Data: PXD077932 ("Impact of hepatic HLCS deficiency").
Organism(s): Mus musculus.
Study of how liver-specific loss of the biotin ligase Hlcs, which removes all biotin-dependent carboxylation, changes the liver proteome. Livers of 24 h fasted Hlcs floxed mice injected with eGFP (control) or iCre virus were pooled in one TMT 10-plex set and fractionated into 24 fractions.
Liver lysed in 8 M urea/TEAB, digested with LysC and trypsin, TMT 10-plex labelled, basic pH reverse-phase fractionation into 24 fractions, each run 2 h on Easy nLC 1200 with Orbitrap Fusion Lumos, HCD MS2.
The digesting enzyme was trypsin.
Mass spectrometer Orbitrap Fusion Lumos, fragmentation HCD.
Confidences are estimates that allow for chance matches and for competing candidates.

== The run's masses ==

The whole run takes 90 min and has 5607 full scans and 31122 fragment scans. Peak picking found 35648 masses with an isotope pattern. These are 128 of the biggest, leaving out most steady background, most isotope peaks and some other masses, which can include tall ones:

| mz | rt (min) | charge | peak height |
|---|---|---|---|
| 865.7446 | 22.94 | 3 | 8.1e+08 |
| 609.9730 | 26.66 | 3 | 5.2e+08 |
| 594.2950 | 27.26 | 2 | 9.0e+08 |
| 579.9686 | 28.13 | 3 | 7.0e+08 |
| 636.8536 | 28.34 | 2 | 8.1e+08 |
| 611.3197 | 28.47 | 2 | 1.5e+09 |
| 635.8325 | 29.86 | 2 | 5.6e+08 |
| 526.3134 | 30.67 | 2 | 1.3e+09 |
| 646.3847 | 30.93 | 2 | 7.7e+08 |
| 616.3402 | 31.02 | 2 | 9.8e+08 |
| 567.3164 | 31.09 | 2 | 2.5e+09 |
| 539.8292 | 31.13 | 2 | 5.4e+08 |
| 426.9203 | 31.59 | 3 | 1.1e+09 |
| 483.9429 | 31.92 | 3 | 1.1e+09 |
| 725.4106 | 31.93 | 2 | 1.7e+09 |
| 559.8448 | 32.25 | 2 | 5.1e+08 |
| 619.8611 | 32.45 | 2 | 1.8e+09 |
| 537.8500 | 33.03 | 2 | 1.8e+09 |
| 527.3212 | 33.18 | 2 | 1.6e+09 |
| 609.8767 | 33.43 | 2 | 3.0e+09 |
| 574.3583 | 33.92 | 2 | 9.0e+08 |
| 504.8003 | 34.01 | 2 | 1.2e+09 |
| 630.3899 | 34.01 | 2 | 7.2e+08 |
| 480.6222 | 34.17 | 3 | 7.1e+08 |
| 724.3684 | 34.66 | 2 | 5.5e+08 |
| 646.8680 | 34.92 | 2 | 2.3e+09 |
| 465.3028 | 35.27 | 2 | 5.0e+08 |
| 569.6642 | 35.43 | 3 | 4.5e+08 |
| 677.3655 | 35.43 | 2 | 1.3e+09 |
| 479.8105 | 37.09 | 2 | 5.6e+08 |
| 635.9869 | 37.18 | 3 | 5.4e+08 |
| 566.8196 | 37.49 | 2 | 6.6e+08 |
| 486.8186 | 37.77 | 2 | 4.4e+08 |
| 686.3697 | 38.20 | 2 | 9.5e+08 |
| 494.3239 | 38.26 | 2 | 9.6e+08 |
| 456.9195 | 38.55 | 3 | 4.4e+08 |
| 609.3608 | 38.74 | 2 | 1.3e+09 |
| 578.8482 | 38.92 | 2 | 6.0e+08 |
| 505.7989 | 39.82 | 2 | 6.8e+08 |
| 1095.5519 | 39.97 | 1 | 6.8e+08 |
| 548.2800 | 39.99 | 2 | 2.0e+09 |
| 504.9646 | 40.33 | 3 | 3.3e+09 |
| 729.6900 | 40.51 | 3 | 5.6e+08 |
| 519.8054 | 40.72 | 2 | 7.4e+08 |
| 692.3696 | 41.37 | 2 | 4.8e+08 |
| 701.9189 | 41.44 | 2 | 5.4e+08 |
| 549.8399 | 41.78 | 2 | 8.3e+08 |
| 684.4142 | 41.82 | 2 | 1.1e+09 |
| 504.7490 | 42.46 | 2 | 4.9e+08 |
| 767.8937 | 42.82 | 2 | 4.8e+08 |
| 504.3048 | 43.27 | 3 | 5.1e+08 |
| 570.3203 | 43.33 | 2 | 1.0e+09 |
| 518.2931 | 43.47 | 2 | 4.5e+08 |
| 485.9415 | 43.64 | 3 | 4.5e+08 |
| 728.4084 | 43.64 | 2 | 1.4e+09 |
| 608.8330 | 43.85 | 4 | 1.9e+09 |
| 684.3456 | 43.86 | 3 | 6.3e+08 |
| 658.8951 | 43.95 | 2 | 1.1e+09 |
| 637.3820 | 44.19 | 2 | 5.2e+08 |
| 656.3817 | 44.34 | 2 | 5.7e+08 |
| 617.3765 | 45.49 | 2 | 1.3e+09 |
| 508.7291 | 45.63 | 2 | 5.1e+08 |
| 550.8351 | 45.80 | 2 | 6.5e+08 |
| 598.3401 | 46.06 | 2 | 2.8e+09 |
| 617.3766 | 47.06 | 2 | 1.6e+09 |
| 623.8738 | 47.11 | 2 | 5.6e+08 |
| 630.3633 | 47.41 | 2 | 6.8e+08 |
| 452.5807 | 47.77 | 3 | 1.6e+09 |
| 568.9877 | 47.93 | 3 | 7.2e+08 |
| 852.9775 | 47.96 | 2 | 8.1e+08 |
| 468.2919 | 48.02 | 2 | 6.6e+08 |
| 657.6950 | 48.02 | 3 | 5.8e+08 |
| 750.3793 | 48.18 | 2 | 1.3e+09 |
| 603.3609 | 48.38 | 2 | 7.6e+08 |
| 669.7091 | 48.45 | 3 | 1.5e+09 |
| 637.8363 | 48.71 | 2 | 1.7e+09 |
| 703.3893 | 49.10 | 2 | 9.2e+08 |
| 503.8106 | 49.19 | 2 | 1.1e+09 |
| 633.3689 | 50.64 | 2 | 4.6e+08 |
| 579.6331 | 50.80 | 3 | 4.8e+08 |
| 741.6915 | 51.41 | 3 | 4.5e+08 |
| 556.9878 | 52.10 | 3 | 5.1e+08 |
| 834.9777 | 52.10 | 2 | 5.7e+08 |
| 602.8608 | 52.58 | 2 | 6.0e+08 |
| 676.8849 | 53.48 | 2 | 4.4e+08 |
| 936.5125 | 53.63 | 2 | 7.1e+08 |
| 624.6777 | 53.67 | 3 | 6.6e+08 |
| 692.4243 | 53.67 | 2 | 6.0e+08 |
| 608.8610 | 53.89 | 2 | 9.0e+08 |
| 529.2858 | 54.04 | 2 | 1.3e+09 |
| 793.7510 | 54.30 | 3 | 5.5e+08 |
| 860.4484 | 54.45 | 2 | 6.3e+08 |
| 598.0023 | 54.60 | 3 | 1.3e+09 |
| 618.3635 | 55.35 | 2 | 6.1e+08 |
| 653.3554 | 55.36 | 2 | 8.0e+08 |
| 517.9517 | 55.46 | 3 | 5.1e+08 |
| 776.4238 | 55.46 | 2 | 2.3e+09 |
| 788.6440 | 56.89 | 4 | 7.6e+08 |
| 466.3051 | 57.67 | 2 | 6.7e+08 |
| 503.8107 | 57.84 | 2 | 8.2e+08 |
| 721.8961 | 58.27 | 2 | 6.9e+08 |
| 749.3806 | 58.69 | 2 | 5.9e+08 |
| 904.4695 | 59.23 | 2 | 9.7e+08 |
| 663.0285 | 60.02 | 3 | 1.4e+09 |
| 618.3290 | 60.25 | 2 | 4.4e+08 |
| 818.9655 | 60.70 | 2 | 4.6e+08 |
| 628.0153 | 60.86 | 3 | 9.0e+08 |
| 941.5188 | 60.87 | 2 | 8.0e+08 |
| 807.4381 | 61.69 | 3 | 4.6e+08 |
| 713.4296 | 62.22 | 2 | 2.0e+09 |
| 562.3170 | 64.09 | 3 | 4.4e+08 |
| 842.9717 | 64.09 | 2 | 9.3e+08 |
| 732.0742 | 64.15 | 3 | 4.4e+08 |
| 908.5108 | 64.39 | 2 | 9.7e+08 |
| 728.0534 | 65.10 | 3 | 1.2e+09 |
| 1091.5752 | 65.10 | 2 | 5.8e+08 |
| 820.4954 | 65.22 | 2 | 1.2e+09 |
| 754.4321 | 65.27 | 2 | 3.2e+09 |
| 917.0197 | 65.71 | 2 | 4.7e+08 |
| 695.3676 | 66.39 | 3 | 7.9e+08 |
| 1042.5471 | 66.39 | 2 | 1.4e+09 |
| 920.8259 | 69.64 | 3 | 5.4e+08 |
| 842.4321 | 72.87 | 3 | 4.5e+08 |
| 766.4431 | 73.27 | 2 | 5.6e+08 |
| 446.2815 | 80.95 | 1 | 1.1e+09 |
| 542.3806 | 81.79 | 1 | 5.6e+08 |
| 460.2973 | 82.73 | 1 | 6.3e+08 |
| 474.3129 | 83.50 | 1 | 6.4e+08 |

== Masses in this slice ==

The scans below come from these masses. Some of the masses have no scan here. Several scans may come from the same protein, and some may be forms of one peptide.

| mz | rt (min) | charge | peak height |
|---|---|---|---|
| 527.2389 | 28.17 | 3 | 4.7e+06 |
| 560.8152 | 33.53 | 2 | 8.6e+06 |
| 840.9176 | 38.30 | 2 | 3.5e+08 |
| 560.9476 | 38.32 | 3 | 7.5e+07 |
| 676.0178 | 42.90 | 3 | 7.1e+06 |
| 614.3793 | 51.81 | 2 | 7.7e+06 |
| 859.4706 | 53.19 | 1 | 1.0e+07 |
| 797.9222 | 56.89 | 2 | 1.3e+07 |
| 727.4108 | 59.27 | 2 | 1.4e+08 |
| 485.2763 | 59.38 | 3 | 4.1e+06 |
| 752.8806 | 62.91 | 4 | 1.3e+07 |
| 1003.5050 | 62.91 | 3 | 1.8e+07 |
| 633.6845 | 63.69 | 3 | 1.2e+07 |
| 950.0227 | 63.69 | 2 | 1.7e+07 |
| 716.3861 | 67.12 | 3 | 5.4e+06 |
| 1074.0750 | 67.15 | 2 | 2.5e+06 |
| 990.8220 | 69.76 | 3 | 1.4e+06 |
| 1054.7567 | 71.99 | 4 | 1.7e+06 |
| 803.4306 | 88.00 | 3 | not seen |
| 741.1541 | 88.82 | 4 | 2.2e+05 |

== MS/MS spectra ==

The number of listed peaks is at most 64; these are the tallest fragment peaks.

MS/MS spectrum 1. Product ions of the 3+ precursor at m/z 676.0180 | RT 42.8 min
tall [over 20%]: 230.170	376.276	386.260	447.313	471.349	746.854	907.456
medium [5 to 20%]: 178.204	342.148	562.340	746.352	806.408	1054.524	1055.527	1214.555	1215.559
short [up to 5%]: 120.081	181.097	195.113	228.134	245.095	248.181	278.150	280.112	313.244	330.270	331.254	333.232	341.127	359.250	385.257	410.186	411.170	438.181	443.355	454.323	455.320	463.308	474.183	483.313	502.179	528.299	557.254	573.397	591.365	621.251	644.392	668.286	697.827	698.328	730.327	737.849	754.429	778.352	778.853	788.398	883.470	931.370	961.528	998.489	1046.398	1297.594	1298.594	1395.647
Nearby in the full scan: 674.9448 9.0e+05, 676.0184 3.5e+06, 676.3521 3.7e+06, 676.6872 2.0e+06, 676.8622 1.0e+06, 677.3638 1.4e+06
Marked peaks:
376.276 → y1 +K[+229.1629]
447.313 → y2 +A
562.340 → y3 +D
806.408 → y5 +ED
907.456 → y6 +T
1054.524 → y7 +F
1214.555 → y8 +C[+57.0215]
778.352 → y11²⁺ +PPM[+15.9949]
471.349 → b2 +IK[+229.1629]
333.232 → b4²⁺ +PP
359.250 → y1-NH3
788.398 → y5-H2O
1297.594 → y9-CH4SO
746.352 → y11-CH4SO²⁺
454.323 → b2-NH3
443.355 → a2
342.148 → int PPM[+15.9949]
502.179 → int PPM[+15.9949]C[+57.0215]
120.081 → immonium F
230.170 → cleaved tag
778.853 → y11²⁺ isotope
1055.527 → y7 isotope
1215.559 → y8 isotope
1298.594 → y9-CH4SO isotope
Suggested sequence: IK[+229.1629]PPM[+15.9949]C[+57.0215]FTEDDAK[+229.1629]
Certainty: 0.98

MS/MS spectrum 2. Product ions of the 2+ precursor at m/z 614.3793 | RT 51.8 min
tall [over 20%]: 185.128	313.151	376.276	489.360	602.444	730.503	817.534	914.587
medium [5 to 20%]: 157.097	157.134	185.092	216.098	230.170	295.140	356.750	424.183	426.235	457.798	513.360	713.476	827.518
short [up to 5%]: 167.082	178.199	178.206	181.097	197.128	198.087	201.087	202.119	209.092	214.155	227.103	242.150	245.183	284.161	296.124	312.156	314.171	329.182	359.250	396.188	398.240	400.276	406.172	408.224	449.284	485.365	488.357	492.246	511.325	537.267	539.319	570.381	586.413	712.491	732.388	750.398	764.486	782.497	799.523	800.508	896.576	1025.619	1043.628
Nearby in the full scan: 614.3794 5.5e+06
Marked peaks:
376.276 → y1 +K[+229.1629]
489.360 → y2 +L
602.444 → y3 +L
730.503 → y4 +Q
817.534 → y5 +S
914.587 → y6 +P
457.798 → y6²⁺
1043.628 → y7 +E
185.128 → b2 +LA
314.171 → b3 +E
359.250 → y1-NH3
712.491 → y4-H2O
713.476 → y4-NH3
799.523 → y5-H2O
800.508 → y5-NH3
896.576 → y6-H2O
449.284 → y6-NH3²⁺
1025.619 → y7-H2O
157.134 → a2
157.097 → int PS-CO
167.082 → int PS-H2O
185.092 → int PS
198.087 → int SQ-H2O
201.087 → int AE
209.092 → int EP-H2O
214.155 → int QL-CO
216.098 → int SQ
227.103 → int EP
242.150 → int QL
295.140 → int PSQ-H2O
313.151 → int PSQ
329.182 → int SQL
426.235 → int PSQL
539.319 → int PSQLL
230.170 → cleaved tag
Suggested sequence: LAEPSQLLK[+229.1629]
Certainty: 0.99

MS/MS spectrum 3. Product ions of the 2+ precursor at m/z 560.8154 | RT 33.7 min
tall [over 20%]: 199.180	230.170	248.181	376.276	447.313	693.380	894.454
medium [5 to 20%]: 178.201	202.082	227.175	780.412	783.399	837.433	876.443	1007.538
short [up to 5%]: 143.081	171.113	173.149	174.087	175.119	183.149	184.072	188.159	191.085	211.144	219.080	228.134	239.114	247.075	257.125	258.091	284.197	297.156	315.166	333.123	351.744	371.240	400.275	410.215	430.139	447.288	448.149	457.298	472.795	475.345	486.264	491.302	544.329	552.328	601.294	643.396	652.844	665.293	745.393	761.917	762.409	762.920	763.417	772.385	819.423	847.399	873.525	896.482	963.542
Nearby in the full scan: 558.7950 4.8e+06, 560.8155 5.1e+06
Marked peaks:
376.276 → y1 +K[+229.1629]
447.313 → y2 +A
693.380 → y4 +MD
780.412 → y5 +S
837.433 → y6 +G
894.454 → y7 +G
1007.538 → y8 +I
227.175 → b2 +II
284.197 → b3 +G
544.329 → y3-H2O
762.409 → y5-H2O
819.423 → y6-H2O
410.215 → y6-H2O²⁺
876.443 → y7-H2O
199.180 → a2
171.113 → int IG
184.072 → int GGS-H2O
191.085 → int SM-CO
202.082 → int GGS
219.080 → int SM
228.134 → int IGG
247.075 → int MD
315.166 → int IGGS
333.123 → int GGSM
230.170 → cleaved tag
Suggested sequence: IIGGSMDAK[+229.1629]
Certainty: 0.99

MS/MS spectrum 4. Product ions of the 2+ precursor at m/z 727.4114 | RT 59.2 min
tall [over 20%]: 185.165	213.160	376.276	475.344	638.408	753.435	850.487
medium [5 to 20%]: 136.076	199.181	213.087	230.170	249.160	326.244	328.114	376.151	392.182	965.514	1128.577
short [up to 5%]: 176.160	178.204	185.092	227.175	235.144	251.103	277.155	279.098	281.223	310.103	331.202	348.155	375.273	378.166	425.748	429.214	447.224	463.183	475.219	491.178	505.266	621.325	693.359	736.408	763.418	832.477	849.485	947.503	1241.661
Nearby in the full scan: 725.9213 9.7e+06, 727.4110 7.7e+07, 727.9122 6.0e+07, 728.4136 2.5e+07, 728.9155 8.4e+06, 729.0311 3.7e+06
Marked peaks:
376.276 → y1 +K[+229.1629]
475.344 → y2 +V
638.408 → y3 +Y
753.435 → y4 +D
850.487 → y5 +P
425.748 → y5²⁺
965.514 → y6 +D
1128.577 → y7 +Y
1241.661 → y8 +L
213.160 → b2 +VL
326.244 → b3 +L
736.408 → y4-NH3
832.477 → y5-H2O
947.503 → y6-H2O
185.165 → a2
185.092 → int DP-CO
199.181 → int LL-CO
213.087 → int DP
227.175 → int LL
249.160 → int LY-CO
251.103 → int YD-CO
277.155 → int LY
279.098 → int YD
328.114 → int DPD
376.151 → int YDP
378.166 → int DYV
392.182 → int LYD
475.219 → int PDYV
491.178 → int YDPD
505.266 → int LLYD
136.076 → immonium Y
230.170 → cleaved tag
Suggested sequence: VLLYDPDYVK[+229.1629]
Certainty: 0.99

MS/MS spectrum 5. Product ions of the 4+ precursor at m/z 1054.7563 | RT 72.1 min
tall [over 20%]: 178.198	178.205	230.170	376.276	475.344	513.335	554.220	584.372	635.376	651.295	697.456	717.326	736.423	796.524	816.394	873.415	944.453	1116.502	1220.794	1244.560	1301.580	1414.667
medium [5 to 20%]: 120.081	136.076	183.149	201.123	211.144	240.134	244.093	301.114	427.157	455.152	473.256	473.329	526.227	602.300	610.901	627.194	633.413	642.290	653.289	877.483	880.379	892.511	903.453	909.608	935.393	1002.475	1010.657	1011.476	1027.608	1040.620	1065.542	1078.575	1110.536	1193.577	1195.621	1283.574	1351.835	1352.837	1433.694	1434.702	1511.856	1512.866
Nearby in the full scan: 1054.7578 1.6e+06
Marked peaks:
376.276 → y1 +K[+229.1629]
513.335 → y2 +H
584.372 → y3 +A
697.456 → y4 +L
796.524 → y5 +V
909.608 → y6 +I
1010.657 → y7 +T
1220.794 → y9 +PL
610.901 → y9²⁺
1351.835 → y10 +M
1511.856 → y11 +C[+57.0215]
473.256 → b2 +[+229.1629]-NE
602.300 → b3 +E
717.326 → b4 +D
816.394 → b5 +V
873.415 → b6 +G
944.453 → b7 +A
1116.502 → b9 +GD
1244.560 → b10 +Q
1301.580 → b11 +G
1414.667 → b12 +L
1283.574 → b11-H2O
183.149 → int PL-CO
211.144 → int PL
244.093 → int DQ
301.114 → int GDQ
120.081 → immonium F
136.076 → immonium Y
230.170 → cleaved tag
1352.837 → y10 isotope
1512.866 → y11 isotope
Suggested sequence: [+229.1629]-NEEDVGAGDQGLM[+15.9949]FGYATDETEEC[+57.0215]MPLTIVLAHK[+229.1629] via the M+1 peak
Certainty: 0.90
Other candidates: [+229.1629]-NEEDVGAGDQGLMFGYATDETEEC[+57.0215]M[+15.9949]PLTIVLAHK[+229.1629] via the M+1 peak [0.05]
Positional isomers that this scan does not fully resolve.

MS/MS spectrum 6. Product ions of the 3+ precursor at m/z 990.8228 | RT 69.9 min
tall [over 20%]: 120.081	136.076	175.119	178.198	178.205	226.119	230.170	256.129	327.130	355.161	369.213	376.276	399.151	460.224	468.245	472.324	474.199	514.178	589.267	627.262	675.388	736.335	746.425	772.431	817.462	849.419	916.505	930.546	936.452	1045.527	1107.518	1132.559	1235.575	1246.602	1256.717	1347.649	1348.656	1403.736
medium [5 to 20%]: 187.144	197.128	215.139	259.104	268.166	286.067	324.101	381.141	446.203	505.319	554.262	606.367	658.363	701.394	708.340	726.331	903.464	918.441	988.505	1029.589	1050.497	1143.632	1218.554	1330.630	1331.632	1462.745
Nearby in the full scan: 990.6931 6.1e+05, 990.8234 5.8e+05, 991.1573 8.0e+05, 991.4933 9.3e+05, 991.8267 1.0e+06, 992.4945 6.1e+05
Marked peaks:
175.119 → y1 +R
472.324 → y4 +LAL
701.394 → y6 +ND
772.431 → y7 +A
988.505 → y9 +SE
1045.527 → y10 +G
1132.559 → y11 +S
1246.602 → y12 +N
1347.649 → y13 +T
215.139 → b2 +LT
1330.630 → y13-NH3
1050.497 → y19-NH3²⁺
197.128 → b2-H2O
268.166 → b3-H2O
369.213 → b4-H2O
187.144 → a2
259.104 → int NSG
355.161 → int PQE
460.224 → int LSVC[+57.0215]
468.245 → int LPQE
120.081 → immonium F
136.076 → immonium Y
1331.632 → y13-NH3 isotope
Suggested sequence: LTATLPQELSVC[+57.0215]YFTNSGSEANDLALR
Certainty: 0.90

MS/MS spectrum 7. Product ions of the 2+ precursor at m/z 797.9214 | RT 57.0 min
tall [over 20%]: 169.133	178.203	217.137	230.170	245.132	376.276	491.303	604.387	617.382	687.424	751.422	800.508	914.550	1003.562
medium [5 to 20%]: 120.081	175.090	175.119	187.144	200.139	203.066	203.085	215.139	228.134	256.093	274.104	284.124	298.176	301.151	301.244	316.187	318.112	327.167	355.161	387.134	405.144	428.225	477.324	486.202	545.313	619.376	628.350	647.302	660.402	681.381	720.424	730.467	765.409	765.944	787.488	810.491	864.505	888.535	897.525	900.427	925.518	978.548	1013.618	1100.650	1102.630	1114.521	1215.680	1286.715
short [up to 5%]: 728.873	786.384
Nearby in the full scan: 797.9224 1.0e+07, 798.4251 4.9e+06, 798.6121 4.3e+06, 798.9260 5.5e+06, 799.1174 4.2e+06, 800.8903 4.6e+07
Marked peaks:
376.276 → y1 +K[+229.1629]
491.303 → y2 +D
604.387 → y3 +L
751.422 → y4 +M[+15.9949]
864.505 → y5 +I
978.548 → y6 +N
245.132 → b2 +IM
687.424 → y4-CH4SO
800.508 → y5-CH4SO
914.550 → y6-CH4SO
1013.618 → y7-CH4SO
1100.650 → y8-CH4SO
1215.680 → y9-CH4SO
1286.715 → y10-CH4SO
217.137 → a2
256.093 → int ADS-H2O
274.104 → int ADS
301.151 → int SVN
318.112 → int MAD
405.144 → int MADS
230.170 → cleaved tag
Suggested sequence: IMADSVNIM[+15.9949]LDK[+229.1629]
Certainty: 0.99

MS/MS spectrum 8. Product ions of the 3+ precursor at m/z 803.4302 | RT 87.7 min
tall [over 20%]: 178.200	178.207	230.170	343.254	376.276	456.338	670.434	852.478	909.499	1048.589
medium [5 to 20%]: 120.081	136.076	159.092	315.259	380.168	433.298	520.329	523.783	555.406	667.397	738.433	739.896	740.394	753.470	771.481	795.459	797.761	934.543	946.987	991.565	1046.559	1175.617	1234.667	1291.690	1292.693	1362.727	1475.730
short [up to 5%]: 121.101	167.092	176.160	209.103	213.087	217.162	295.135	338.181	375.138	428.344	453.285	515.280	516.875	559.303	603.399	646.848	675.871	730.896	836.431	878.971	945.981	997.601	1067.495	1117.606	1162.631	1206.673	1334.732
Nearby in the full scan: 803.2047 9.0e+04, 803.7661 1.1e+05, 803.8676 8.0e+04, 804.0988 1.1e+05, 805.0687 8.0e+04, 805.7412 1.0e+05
Marked peaks:
376.276 → y1 +K[+229.1629]
433.298 → y2 +G
520.329 → y3 +S
667.397 → y4 +F
738.433 → y5 +A
795.459 → y6 +G
852.478 → y7 +G
909.499 → y8 +G
1046.559 → y9 +H
523.783 → y9²⁺
559.303 → y10²⁺ +A
343.254 → b1 +[+229.1629]-I
456.338 → b2 +I
555.406 → b3 +V
670.434 → b4 +D
771.481 → b5 +T
934.543 → b6 +Y
991.565 → b7 +G
1048.589 → b8 +G
1234.667 → b9 +W
1291.690 → b10 +G
1362.727 → b11 +A
753.470 → b5-H2O
315.259 → a1
428.344 → a2
1206.673 → a9
1334.732 → a11
797.761 → p-NH3³⁺
209.103 → int AH
120.081 → immonium F
136.076 → immonium Y
159.092 → immonium W
230.170 → cleaved tag
1292.693 → b10 isotope
Suggested sequence: [+229.1629]-IIVDTYGGWGAHGGGAFSGK[+229.1629]
Certainty: 0.99

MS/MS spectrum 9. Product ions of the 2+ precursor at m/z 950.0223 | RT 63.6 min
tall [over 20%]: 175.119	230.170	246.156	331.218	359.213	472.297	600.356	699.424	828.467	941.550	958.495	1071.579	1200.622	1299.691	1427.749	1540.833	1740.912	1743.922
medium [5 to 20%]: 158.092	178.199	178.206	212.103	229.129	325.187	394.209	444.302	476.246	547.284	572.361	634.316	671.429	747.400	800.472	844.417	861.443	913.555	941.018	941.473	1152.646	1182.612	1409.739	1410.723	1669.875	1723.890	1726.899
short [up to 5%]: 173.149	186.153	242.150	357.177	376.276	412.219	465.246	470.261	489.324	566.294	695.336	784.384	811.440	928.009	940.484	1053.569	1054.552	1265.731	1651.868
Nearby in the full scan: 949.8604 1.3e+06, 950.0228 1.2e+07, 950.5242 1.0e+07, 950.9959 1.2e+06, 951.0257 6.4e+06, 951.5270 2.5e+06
Marked peaks:
175.119 → y1 +R
246.156 → y2 +A
476.246 → y4 +TE
547.284 → y5 +A
634.316 → y6 +S
747.400 → y7 +L
861.443 → y8 +N
958.495 → y9 +P
1071.579 → y10 +L
1200.622 → y11 +E
1299.691 → y12 +V
1427.749 → y13 +Q
1540.833 → y14 +I
359.213 → b1 +[+229.1629]-E
472.297 → b2 +I
600.356 → b3 +Q
699.424 → b4 +V
828.467 → b5 +E
941.550 → b6 +L
1152.646 → b8 +PN
1265.731 → b9 +L
158.092 → y1-NH3
229.129 → y2-NH3
844.417 → y8-NH3
940.484 → y9-H2O
941.473 → y9-NH3
1053.569 → y10-H2O
1054.552 → y10-NH3
1182.612 → y11-H2O
1409.739 → y13-H2O
1410.723 → y13-NH3
811.440 → b5-NH3
331.218 → a1
444.302 → a2
572.361 → a3
671.429 → a4
800.472 → a5
913.555 → a6
941.018 → p-H2O²⁺
212.103 → int PN
242.150 → int IQ
325.187 → int LPN
357.177 → int QVE
412.219 → int PNLS
470.261 → int IQVE
230.170 → cleaved tag
Suggested sequence: [+229.1629]-EIQVELPNLSATEAR
Certainty: 0.99

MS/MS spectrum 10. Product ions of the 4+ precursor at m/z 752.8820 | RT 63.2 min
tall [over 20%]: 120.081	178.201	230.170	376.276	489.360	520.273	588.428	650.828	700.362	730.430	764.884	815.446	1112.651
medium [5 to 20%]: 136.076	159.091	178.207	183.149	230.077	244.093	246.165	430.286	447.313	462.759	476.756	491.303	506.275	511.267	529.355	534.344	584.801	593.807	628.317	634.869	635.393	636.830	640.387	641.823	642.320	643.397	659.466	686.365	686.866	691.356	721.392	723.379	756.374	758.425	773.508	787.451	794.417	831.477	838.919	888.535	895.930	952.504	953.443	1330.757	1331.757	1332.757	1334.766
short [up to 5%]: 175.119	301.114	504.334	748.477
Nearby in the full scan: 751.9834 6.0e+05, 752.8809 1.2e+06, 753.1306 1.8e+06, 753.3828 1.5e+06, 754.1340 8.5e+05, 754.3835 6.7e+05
Marked peaks:
376.276 → y1 +K[+229.1629]
489.360 → y2 +L
588.428 → y3 +V
659.466 → y4 +A
773.508 → y5 +N
888.535 → y6 +D
430.286 → b2 +[+229.1629]-SI
529.355 → b3 +V
643.397 → b4 +N
758.425 → b5 +N[+0.9840]
815.446 → b6 +G
952.504 → b7 +H
476.756 → b7²⁺
520.273 → b8²⁺ +S
593.807 → b9²⁺ +F
650.828 → b10²⁺ +N
700.362 → b11²⁺ +V
764.884 → b12²⁺ +E
895.930 → b14²⁺ +FD
953.443 → b15²⁺ +D
511.267 → b8-H2O²⁺
584.801 → b9-H2O²⁺
641.823 → b10-H2O²⁺
642.320 → b10-NH3²⁺
691.356 → b11-H2O²⁺
756.374 → b12-NH3²⁺
730.430 → a5
787.451 → a6
230.077 → int NN[+0.9840]
244.093 → int QD
301.114 → int DNA
120.081 → immonium F
230.170 → cleaved tag
Suggested sequence: [+229.1629]-SIVNN[+0.9840]GHSFNVEFDDSQDNAVLK[+229.1629]
Certainty: 0.98

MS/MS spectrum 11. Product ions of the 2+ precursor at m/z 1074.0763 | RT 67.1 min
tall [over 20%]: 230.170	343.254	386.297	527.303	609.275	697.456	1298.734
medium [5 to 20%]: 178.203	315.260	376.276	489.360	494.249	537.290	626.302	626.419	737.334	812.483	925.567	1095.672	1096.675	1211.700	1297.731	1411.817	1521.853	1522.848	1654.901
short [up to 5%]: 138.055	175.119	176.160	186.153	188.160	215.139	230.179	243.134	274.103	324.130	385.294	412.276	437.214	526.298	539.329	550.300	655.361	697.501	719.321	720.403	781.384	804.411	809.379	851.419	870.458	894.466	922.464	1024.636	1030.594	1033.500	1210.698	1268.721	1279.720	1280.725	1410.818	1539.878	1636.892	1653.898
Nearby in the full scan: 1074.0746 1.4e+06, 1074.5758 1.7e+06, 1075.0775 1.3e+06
Marked peaks:
376.276 → y1 +K[+229.1629]
489.360 → y2 +L
626.419 → y3 +H
697.456 → y4 +A
812.483 → y5 +D
925.567 → y6 +L
1024.636 → y7 +V
1095.672 → y8 +A
1210.698 → y9 +D
1297.731 → y10 +S
1410.818 → y11 +I
1653.898 → y13 +DQ
343.254 → b1 +[+229.1629]-I
494.249 → b2 +C[+47.9847]
609.275 → b3 +D
737.334 → b4 +Q
539.329 → y8-H2O²⁺
1279.720 → y10-H2O
1521.853 → y12-NH3
719.321 → b4-H2O
315.260 → a1
274.103 → int SDA
324.130 → int DAH
437.214 → int LDAH
230.170 → cleaved tag
1096.675 → y8 isotope
1211.700 → y9 isotope
1298.734 → y10 isotope
1522.848 → y12-NH3 isotope
Suggested sequence: [+229.1629]-IC[+47.9847]DQISDAVLDAHLK[+229.1629]
Certainty: 0.90

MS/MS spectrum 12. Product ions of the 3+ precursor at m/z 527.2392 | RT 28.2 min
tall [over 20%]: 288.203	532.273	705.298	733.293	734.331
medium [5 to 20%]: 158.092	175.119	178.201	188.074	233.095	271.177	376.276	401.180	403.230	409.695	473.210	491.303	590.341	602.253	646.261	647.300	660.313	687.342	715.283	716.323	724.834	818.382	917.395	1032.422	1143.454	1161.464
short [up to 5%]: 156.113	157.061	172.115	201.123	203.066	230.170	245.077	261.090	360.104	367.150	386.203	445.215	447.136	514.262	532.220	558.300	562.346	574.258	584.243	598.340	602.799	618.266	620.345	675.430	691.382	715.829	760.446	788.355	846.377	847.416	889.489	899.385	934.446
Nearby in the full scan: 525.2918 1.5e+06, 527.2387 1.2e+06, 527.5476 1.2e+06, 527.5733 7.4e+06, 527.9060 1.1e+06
Marked peaks:
175.119 → y1 +R
288.203 → y2 +L
403.230 → y3 +D
532.273 → y4 +E
647.300 → y5 +D
734.331 → y6 +S
847.416 → y7 +L
934.446 → y8 +S
602.799 → y10²⁺ +RN
660.313 → y11²⁺ +D
724.834 → y12²⁺ +E
261.090 → b2 +ME
532.220 → b4 +DR
646.261 → b5 +N
733.293 → b6 +S
367.150 → b6²⁺
846.377 → b7 +L
158.092 → y1-NH3
271.177 → y2-NH3
386.203 → y3-NH3
514.262 → y4-H2O
716.323 → y6-H2O
715.829 → y12-H2O²⁺
715.283 → b6-H2O
233.095 → a2
618.266 → a5
705.298 → a6
818.382 → a7
201.123 → int SL
203.066 → int SD
245.077 → int ED
360.104 → int DED
401.180 → int EDR
447.136 → int SDED
473.210 → int DRNS
Suggested sequence: MEDRNSLSDEDLR
Certainty: 0.99

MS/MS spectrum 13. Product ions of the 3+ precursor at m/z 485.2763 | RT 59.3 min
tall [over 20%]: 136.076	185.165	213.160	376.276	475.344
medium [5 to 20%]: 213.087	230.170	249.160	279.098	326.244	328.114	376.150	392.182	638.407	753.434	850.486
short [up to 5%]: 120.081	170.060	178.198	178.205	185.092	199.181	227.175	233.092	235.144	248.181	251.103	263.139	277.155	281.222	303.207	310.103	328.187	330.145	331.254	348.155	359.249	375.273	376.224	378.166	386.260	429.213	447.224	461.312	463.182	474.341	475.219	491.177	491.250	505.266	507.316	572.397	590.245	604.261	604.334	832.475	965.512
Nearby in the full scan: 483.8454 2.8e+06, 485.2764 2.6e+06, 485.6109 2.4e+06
Same neutral mass as scan 4, in a different charge state and at about the same time. Shared peaks include that scan's b2, b3, y1, y2, y3, y4, y5 and y6.
Marked peaks:
376.276 → y1 +K[+229.1629]
475.344 → y2 +V
638.407 → y3 +Y
753.434 → y4 +D
850.486 → y5 +P
965.512 → y6 +D
213.160 → b2 +VL
326.244 → b3 +L
604.334 → b5 +YD
359.249 → y1-NH3
832.475 → y5-H2O
185.165 → a2
185.092 → int DP-CO
199.181 → int LL-CO
213.087 → int DP
227.175 → int LL
235.144 → int YV-CO
249.160 → int LY-CO
251.103 → int YD-CO
263.139 → int YV
277.155 → int LY
279.098 → int YD
328.114 → int DPD
376.150 → int YDP
378.166 → int DYV
392.182 → int LYD
475.219 → int PDYV
491.177 → int YDPD
505.266 → int LLYD
136.076 → immonium Y
230.170 → cleaved tag
Suggested sequence: VLLYDPDYVK[+229.1629]
Certainty: 0.99

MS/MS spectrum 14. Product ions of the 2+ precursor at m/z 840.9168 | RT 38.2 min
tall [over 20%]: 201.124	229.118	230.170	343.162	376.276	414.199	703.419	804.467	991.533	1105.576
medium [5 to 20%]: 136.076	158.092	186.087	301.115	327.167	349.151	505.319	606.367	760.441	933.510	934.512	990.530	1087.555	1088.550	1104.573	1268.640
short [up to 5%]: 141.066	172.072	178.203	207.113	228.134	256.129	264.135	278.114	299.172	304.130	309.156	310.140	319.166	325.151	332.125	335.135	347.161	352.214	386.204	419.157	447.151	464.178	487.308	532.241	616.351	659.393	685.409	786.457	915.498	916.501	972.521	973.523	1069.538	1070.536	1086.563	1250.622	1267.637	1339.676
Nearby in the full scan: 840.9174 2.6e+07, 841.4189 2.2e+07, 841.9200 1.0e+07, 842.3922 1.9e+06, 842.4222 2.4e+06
Marked peaks:
376.276 → y1 +K[+229.1629]
505.319 → y2 +E
606.367 → y3 +T
703.419 → y4 +P
804.467 → y5 +T
933.510 → y6 +E
990.530 → y7 +G
1104.573 → y8 +N
1267.637 → y9 +Y
229.118 → b2 +DI
343.162 → b3 +N
414.199 → b4 +A
487.308 → y2-H2O
685.409 → y4-H2O
786.457 → y5-H2O
915.498 → y6-H2O
972.521 → y7-H2O
1086.563 → y8-H2O
1087.555 → y8-NH3
1250.622 → y9-NH3
325.151 → b3-H2O
201.124 → a2
386.204 → a4
158.092 → int NA-CO
172.072 → int NG
186.087 → int NA
228.134 → int IN
278.114 → int YN
299.172 → int INA
301.115 → int NGE
335.135 → int YNG
349.151 → int NAY
464.178 → int YNGE
136.076 → immonium Y
230.170 → cleaved tag
916.501 → y6-H2O isotope
934.512 → y6 isotope
1088.550 → y8-NH3 isotope
Suggested sequence: DINAYNGETPTEK[+229.1629]
Certainty: 0.99

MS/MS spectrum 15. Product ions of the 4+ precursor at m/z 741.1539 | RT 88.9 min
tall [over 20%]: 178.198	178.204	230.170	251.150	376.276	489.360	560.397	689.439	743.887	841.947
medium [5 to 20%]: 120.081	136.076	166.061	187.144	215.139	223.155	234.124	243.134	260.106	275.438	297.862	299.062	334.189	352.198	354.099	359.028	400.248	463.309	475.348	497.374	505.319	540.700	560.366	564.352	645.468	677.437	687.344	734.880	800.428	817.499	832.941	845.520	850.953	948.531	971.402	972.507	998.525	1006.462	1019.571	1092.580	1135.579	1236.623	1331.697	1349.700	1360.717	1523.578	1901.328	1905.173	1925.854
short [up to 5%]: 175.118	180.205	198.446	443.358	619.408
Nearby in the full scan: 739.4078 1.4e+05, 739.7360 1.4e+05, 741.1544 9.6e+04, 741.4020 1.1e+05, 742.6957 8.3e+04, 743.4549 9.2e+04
Marked peaks:
376.276 → y1 +K[+229.1629]
489.360 → y2 +L
560.397 → y3 +A
689.439 → y4 +E
817.499 → y5 +Q
948.531 → y6 +M
1019.571 → y7 +A
251.150 → b2 +IH
352.198 → b3 +T
564.352 → b5 +IV
677.437 → b6 +I
743.887 → b13²⁺
800.428 → b14²⁺ +I
850.953 → b15²⁺ +T
400.248 → y5-H2O²⁺
334.189 → b3-H2O
845.520 → b8-H2O
734.880 → b13-H2O²⁺
841.947 → b15-H2O²⁺
998.525 → b18-H2O²⁺
223.155 → a2
187.144 → int TI-CO
215.139 → int TI
243.134 → int LE
260.106 → int MQ
230.170 → cleaved tag
Suggested sequence: IHTIVISVQHNEDITLEAMQEALK[+229.1629]
Certainty: 0.99

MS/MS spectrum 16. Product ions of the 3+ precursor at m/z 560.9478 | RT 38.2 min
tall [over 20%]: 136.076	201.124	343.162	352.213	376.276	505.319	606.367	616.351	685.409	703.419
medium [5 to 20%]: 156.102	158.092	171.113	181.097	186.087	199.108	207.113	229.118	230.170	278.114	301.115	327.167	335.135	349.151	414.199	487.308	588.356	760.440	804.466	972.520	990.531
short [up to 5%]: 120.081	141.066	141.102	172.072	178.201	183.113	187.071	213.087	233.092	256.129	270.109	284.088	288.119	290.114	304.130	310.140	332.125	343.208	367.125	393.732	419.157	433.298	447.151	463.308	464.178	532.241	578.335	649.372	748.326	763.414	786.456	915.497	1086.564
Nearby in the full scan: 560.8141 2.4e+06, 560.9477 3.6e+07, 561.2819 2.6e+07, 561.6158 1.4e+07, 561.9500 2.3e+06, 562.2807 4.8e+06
Same neutral mass as scan 14, in a different charge state and at about the same time. Shared peaks include scan 14's b3, b4, y1, y2, y3, y4, y5 and y7.
Marked peaks:
376.276 → y1 +K[+229.1629]
505.319 → y2 +E
606.367 → y3 +T
703.419 → y4 +P
352.213 → y4²⁺
804.466 → y5 +T
990.531 → y7 +GE
229.118 → b2 +DI
343.162 → b3 +N
414.199 → b4 +A
748.326 → b7 +YNG
487.308 → y2-H2O
588.356 → y3-H2O
685.409 → y4-H2O
343.208 → y4-H2O²⁺
786.456 → y5-H2O
393.732 → y5-H2O²⁺
915.497 → y6-H2O
972.520 → y7-H2O
1086.564 → y8-H2O
201.124 → a2
158.092 → int NA-CO
171.113 → int TP-CO
172.072 → int NG
181.097 → int TP-H2O
186.087 → int NA
187.071 → int GE
199.108 → int TP
270.109 → int GET-H2O
278.114 → int YN
288.119 → int GET
301.115 → int NGE
335.135 → int YNG
349.151 → int NAY
464.178 → int YNGE
136.076 → immonium Y
230.170 → cleaved tag
Suggested sequence: DINAYNGETPTEK[+229.1629]
Certainty: 0.99

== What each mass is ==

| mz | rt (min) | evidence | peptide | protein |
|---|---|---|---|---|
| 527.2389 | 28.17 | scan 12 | MEDRNSLSDEDLR | Cyp4a14 |
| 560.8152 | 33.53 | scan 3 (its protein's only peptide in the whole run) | IIGGSMDAK[+229.1629] | Hp (rests on one peptide) |
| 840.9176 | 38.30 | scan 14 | DINAYNGETPTEK[+229.1629] | Prdx6 |
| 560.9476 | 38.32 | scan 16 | DINAYNGETPTEK[+229.1629] | Prdx6 |
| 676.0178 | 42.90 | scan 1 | IK[+229.1629]PPM[+15.9949]C[+57.0215]FTEDDAK[+229.1629] | Etnppl |
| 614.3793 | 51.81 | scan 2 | LAEPSQLLK[+229.1629] | Jup |
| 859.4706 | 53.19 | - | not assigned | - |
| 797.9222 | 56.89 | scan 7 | IMADSVNIM[+15.9949]LDK[+229.1629] | Cyp4a14 |
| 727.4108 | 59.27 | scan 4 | VLLYDPDYVK[+229.1629] | Cyp4a14 |
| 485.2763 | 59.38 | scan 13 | VLLYDPDYVK[+229.1629] | Cyp4a14 |
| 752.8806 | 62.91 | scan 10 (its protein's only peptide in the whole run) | [+229.1629]-SIVNN[+0.9840]GHSFNVEFDDSQDNAVLK[+229.1629] | Ca2 (rests on one peptide) |
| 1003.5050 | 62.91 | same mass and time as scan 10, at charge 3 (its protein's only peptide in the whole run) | [+229.1629]-SIVNN[+0.9840]GHSFNVEFDDSQDNAVLK[+229.1629] | Ca2 (rests on one peptide) |
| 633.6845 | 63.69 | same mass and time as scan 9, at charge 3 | [+229.1629]-EIQVELPNLSATEAR | Etnppl |
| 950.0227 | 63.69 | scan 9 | [+229.1629]-EIQVELPNLSATEAR | Etnppl |
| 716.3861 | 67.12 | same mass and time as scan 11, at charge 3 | [+229.1629]-IC[+47.9847]DQISDAVLDAHLK[+229.1629] | Mat1a |
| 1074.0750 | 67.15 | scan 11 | [+229.1629]-IC[+47.9847]DQISDAVLDAHLK[+229.1629] | Mat1a |
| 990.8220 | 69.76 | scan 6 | LTATLPQELSVC[+57.0215]YFTNSGSEANDLALR | Etnppl |
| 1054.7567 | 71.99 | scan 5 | [+229.1629]-NEEDVGAGDQGLM[+15.9949]FGYATDETEEC[+57.0215]MPLTIVLAHK[+229.1629] via the M+1 peak (site uncertain) | Mat1a |
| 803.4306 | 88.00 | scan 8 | [+229.1629]-IIVDTYGGWGAHGGGAFSGK[+229.1629] | Mat1a (or a close relative) |
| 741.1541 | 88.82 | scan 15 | IHTIVISVQHNEDITLEAMQEALK[+229.1629] | Mat1a |

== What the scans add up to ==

- Scans 1, 6 and 9: 3 peptides of Ethanolamine-phosphate phospho-lyase (Etnppl, Q8BWU8). These scans cover residues 95-121, 411-423 and 461-475 of its 499 residues.
- Scans 4, 7, 12 and 13: 3 peptides of Cytochrome P450 4A14 (Cyp4a14, O35728). These scans cover residues 94-103, 158-169 and 297-309 of its 507 residues.
- Scans 5, 8, 11 and 15: 4 peptides of S-adenosylmethionine synthase isoform type-1 (Mat1a, Q91X83). These scans cover residues 34-48, 127-160, 201-224 and 267-286 of its 396 residues. 1 of the peptides could also come from a close relative.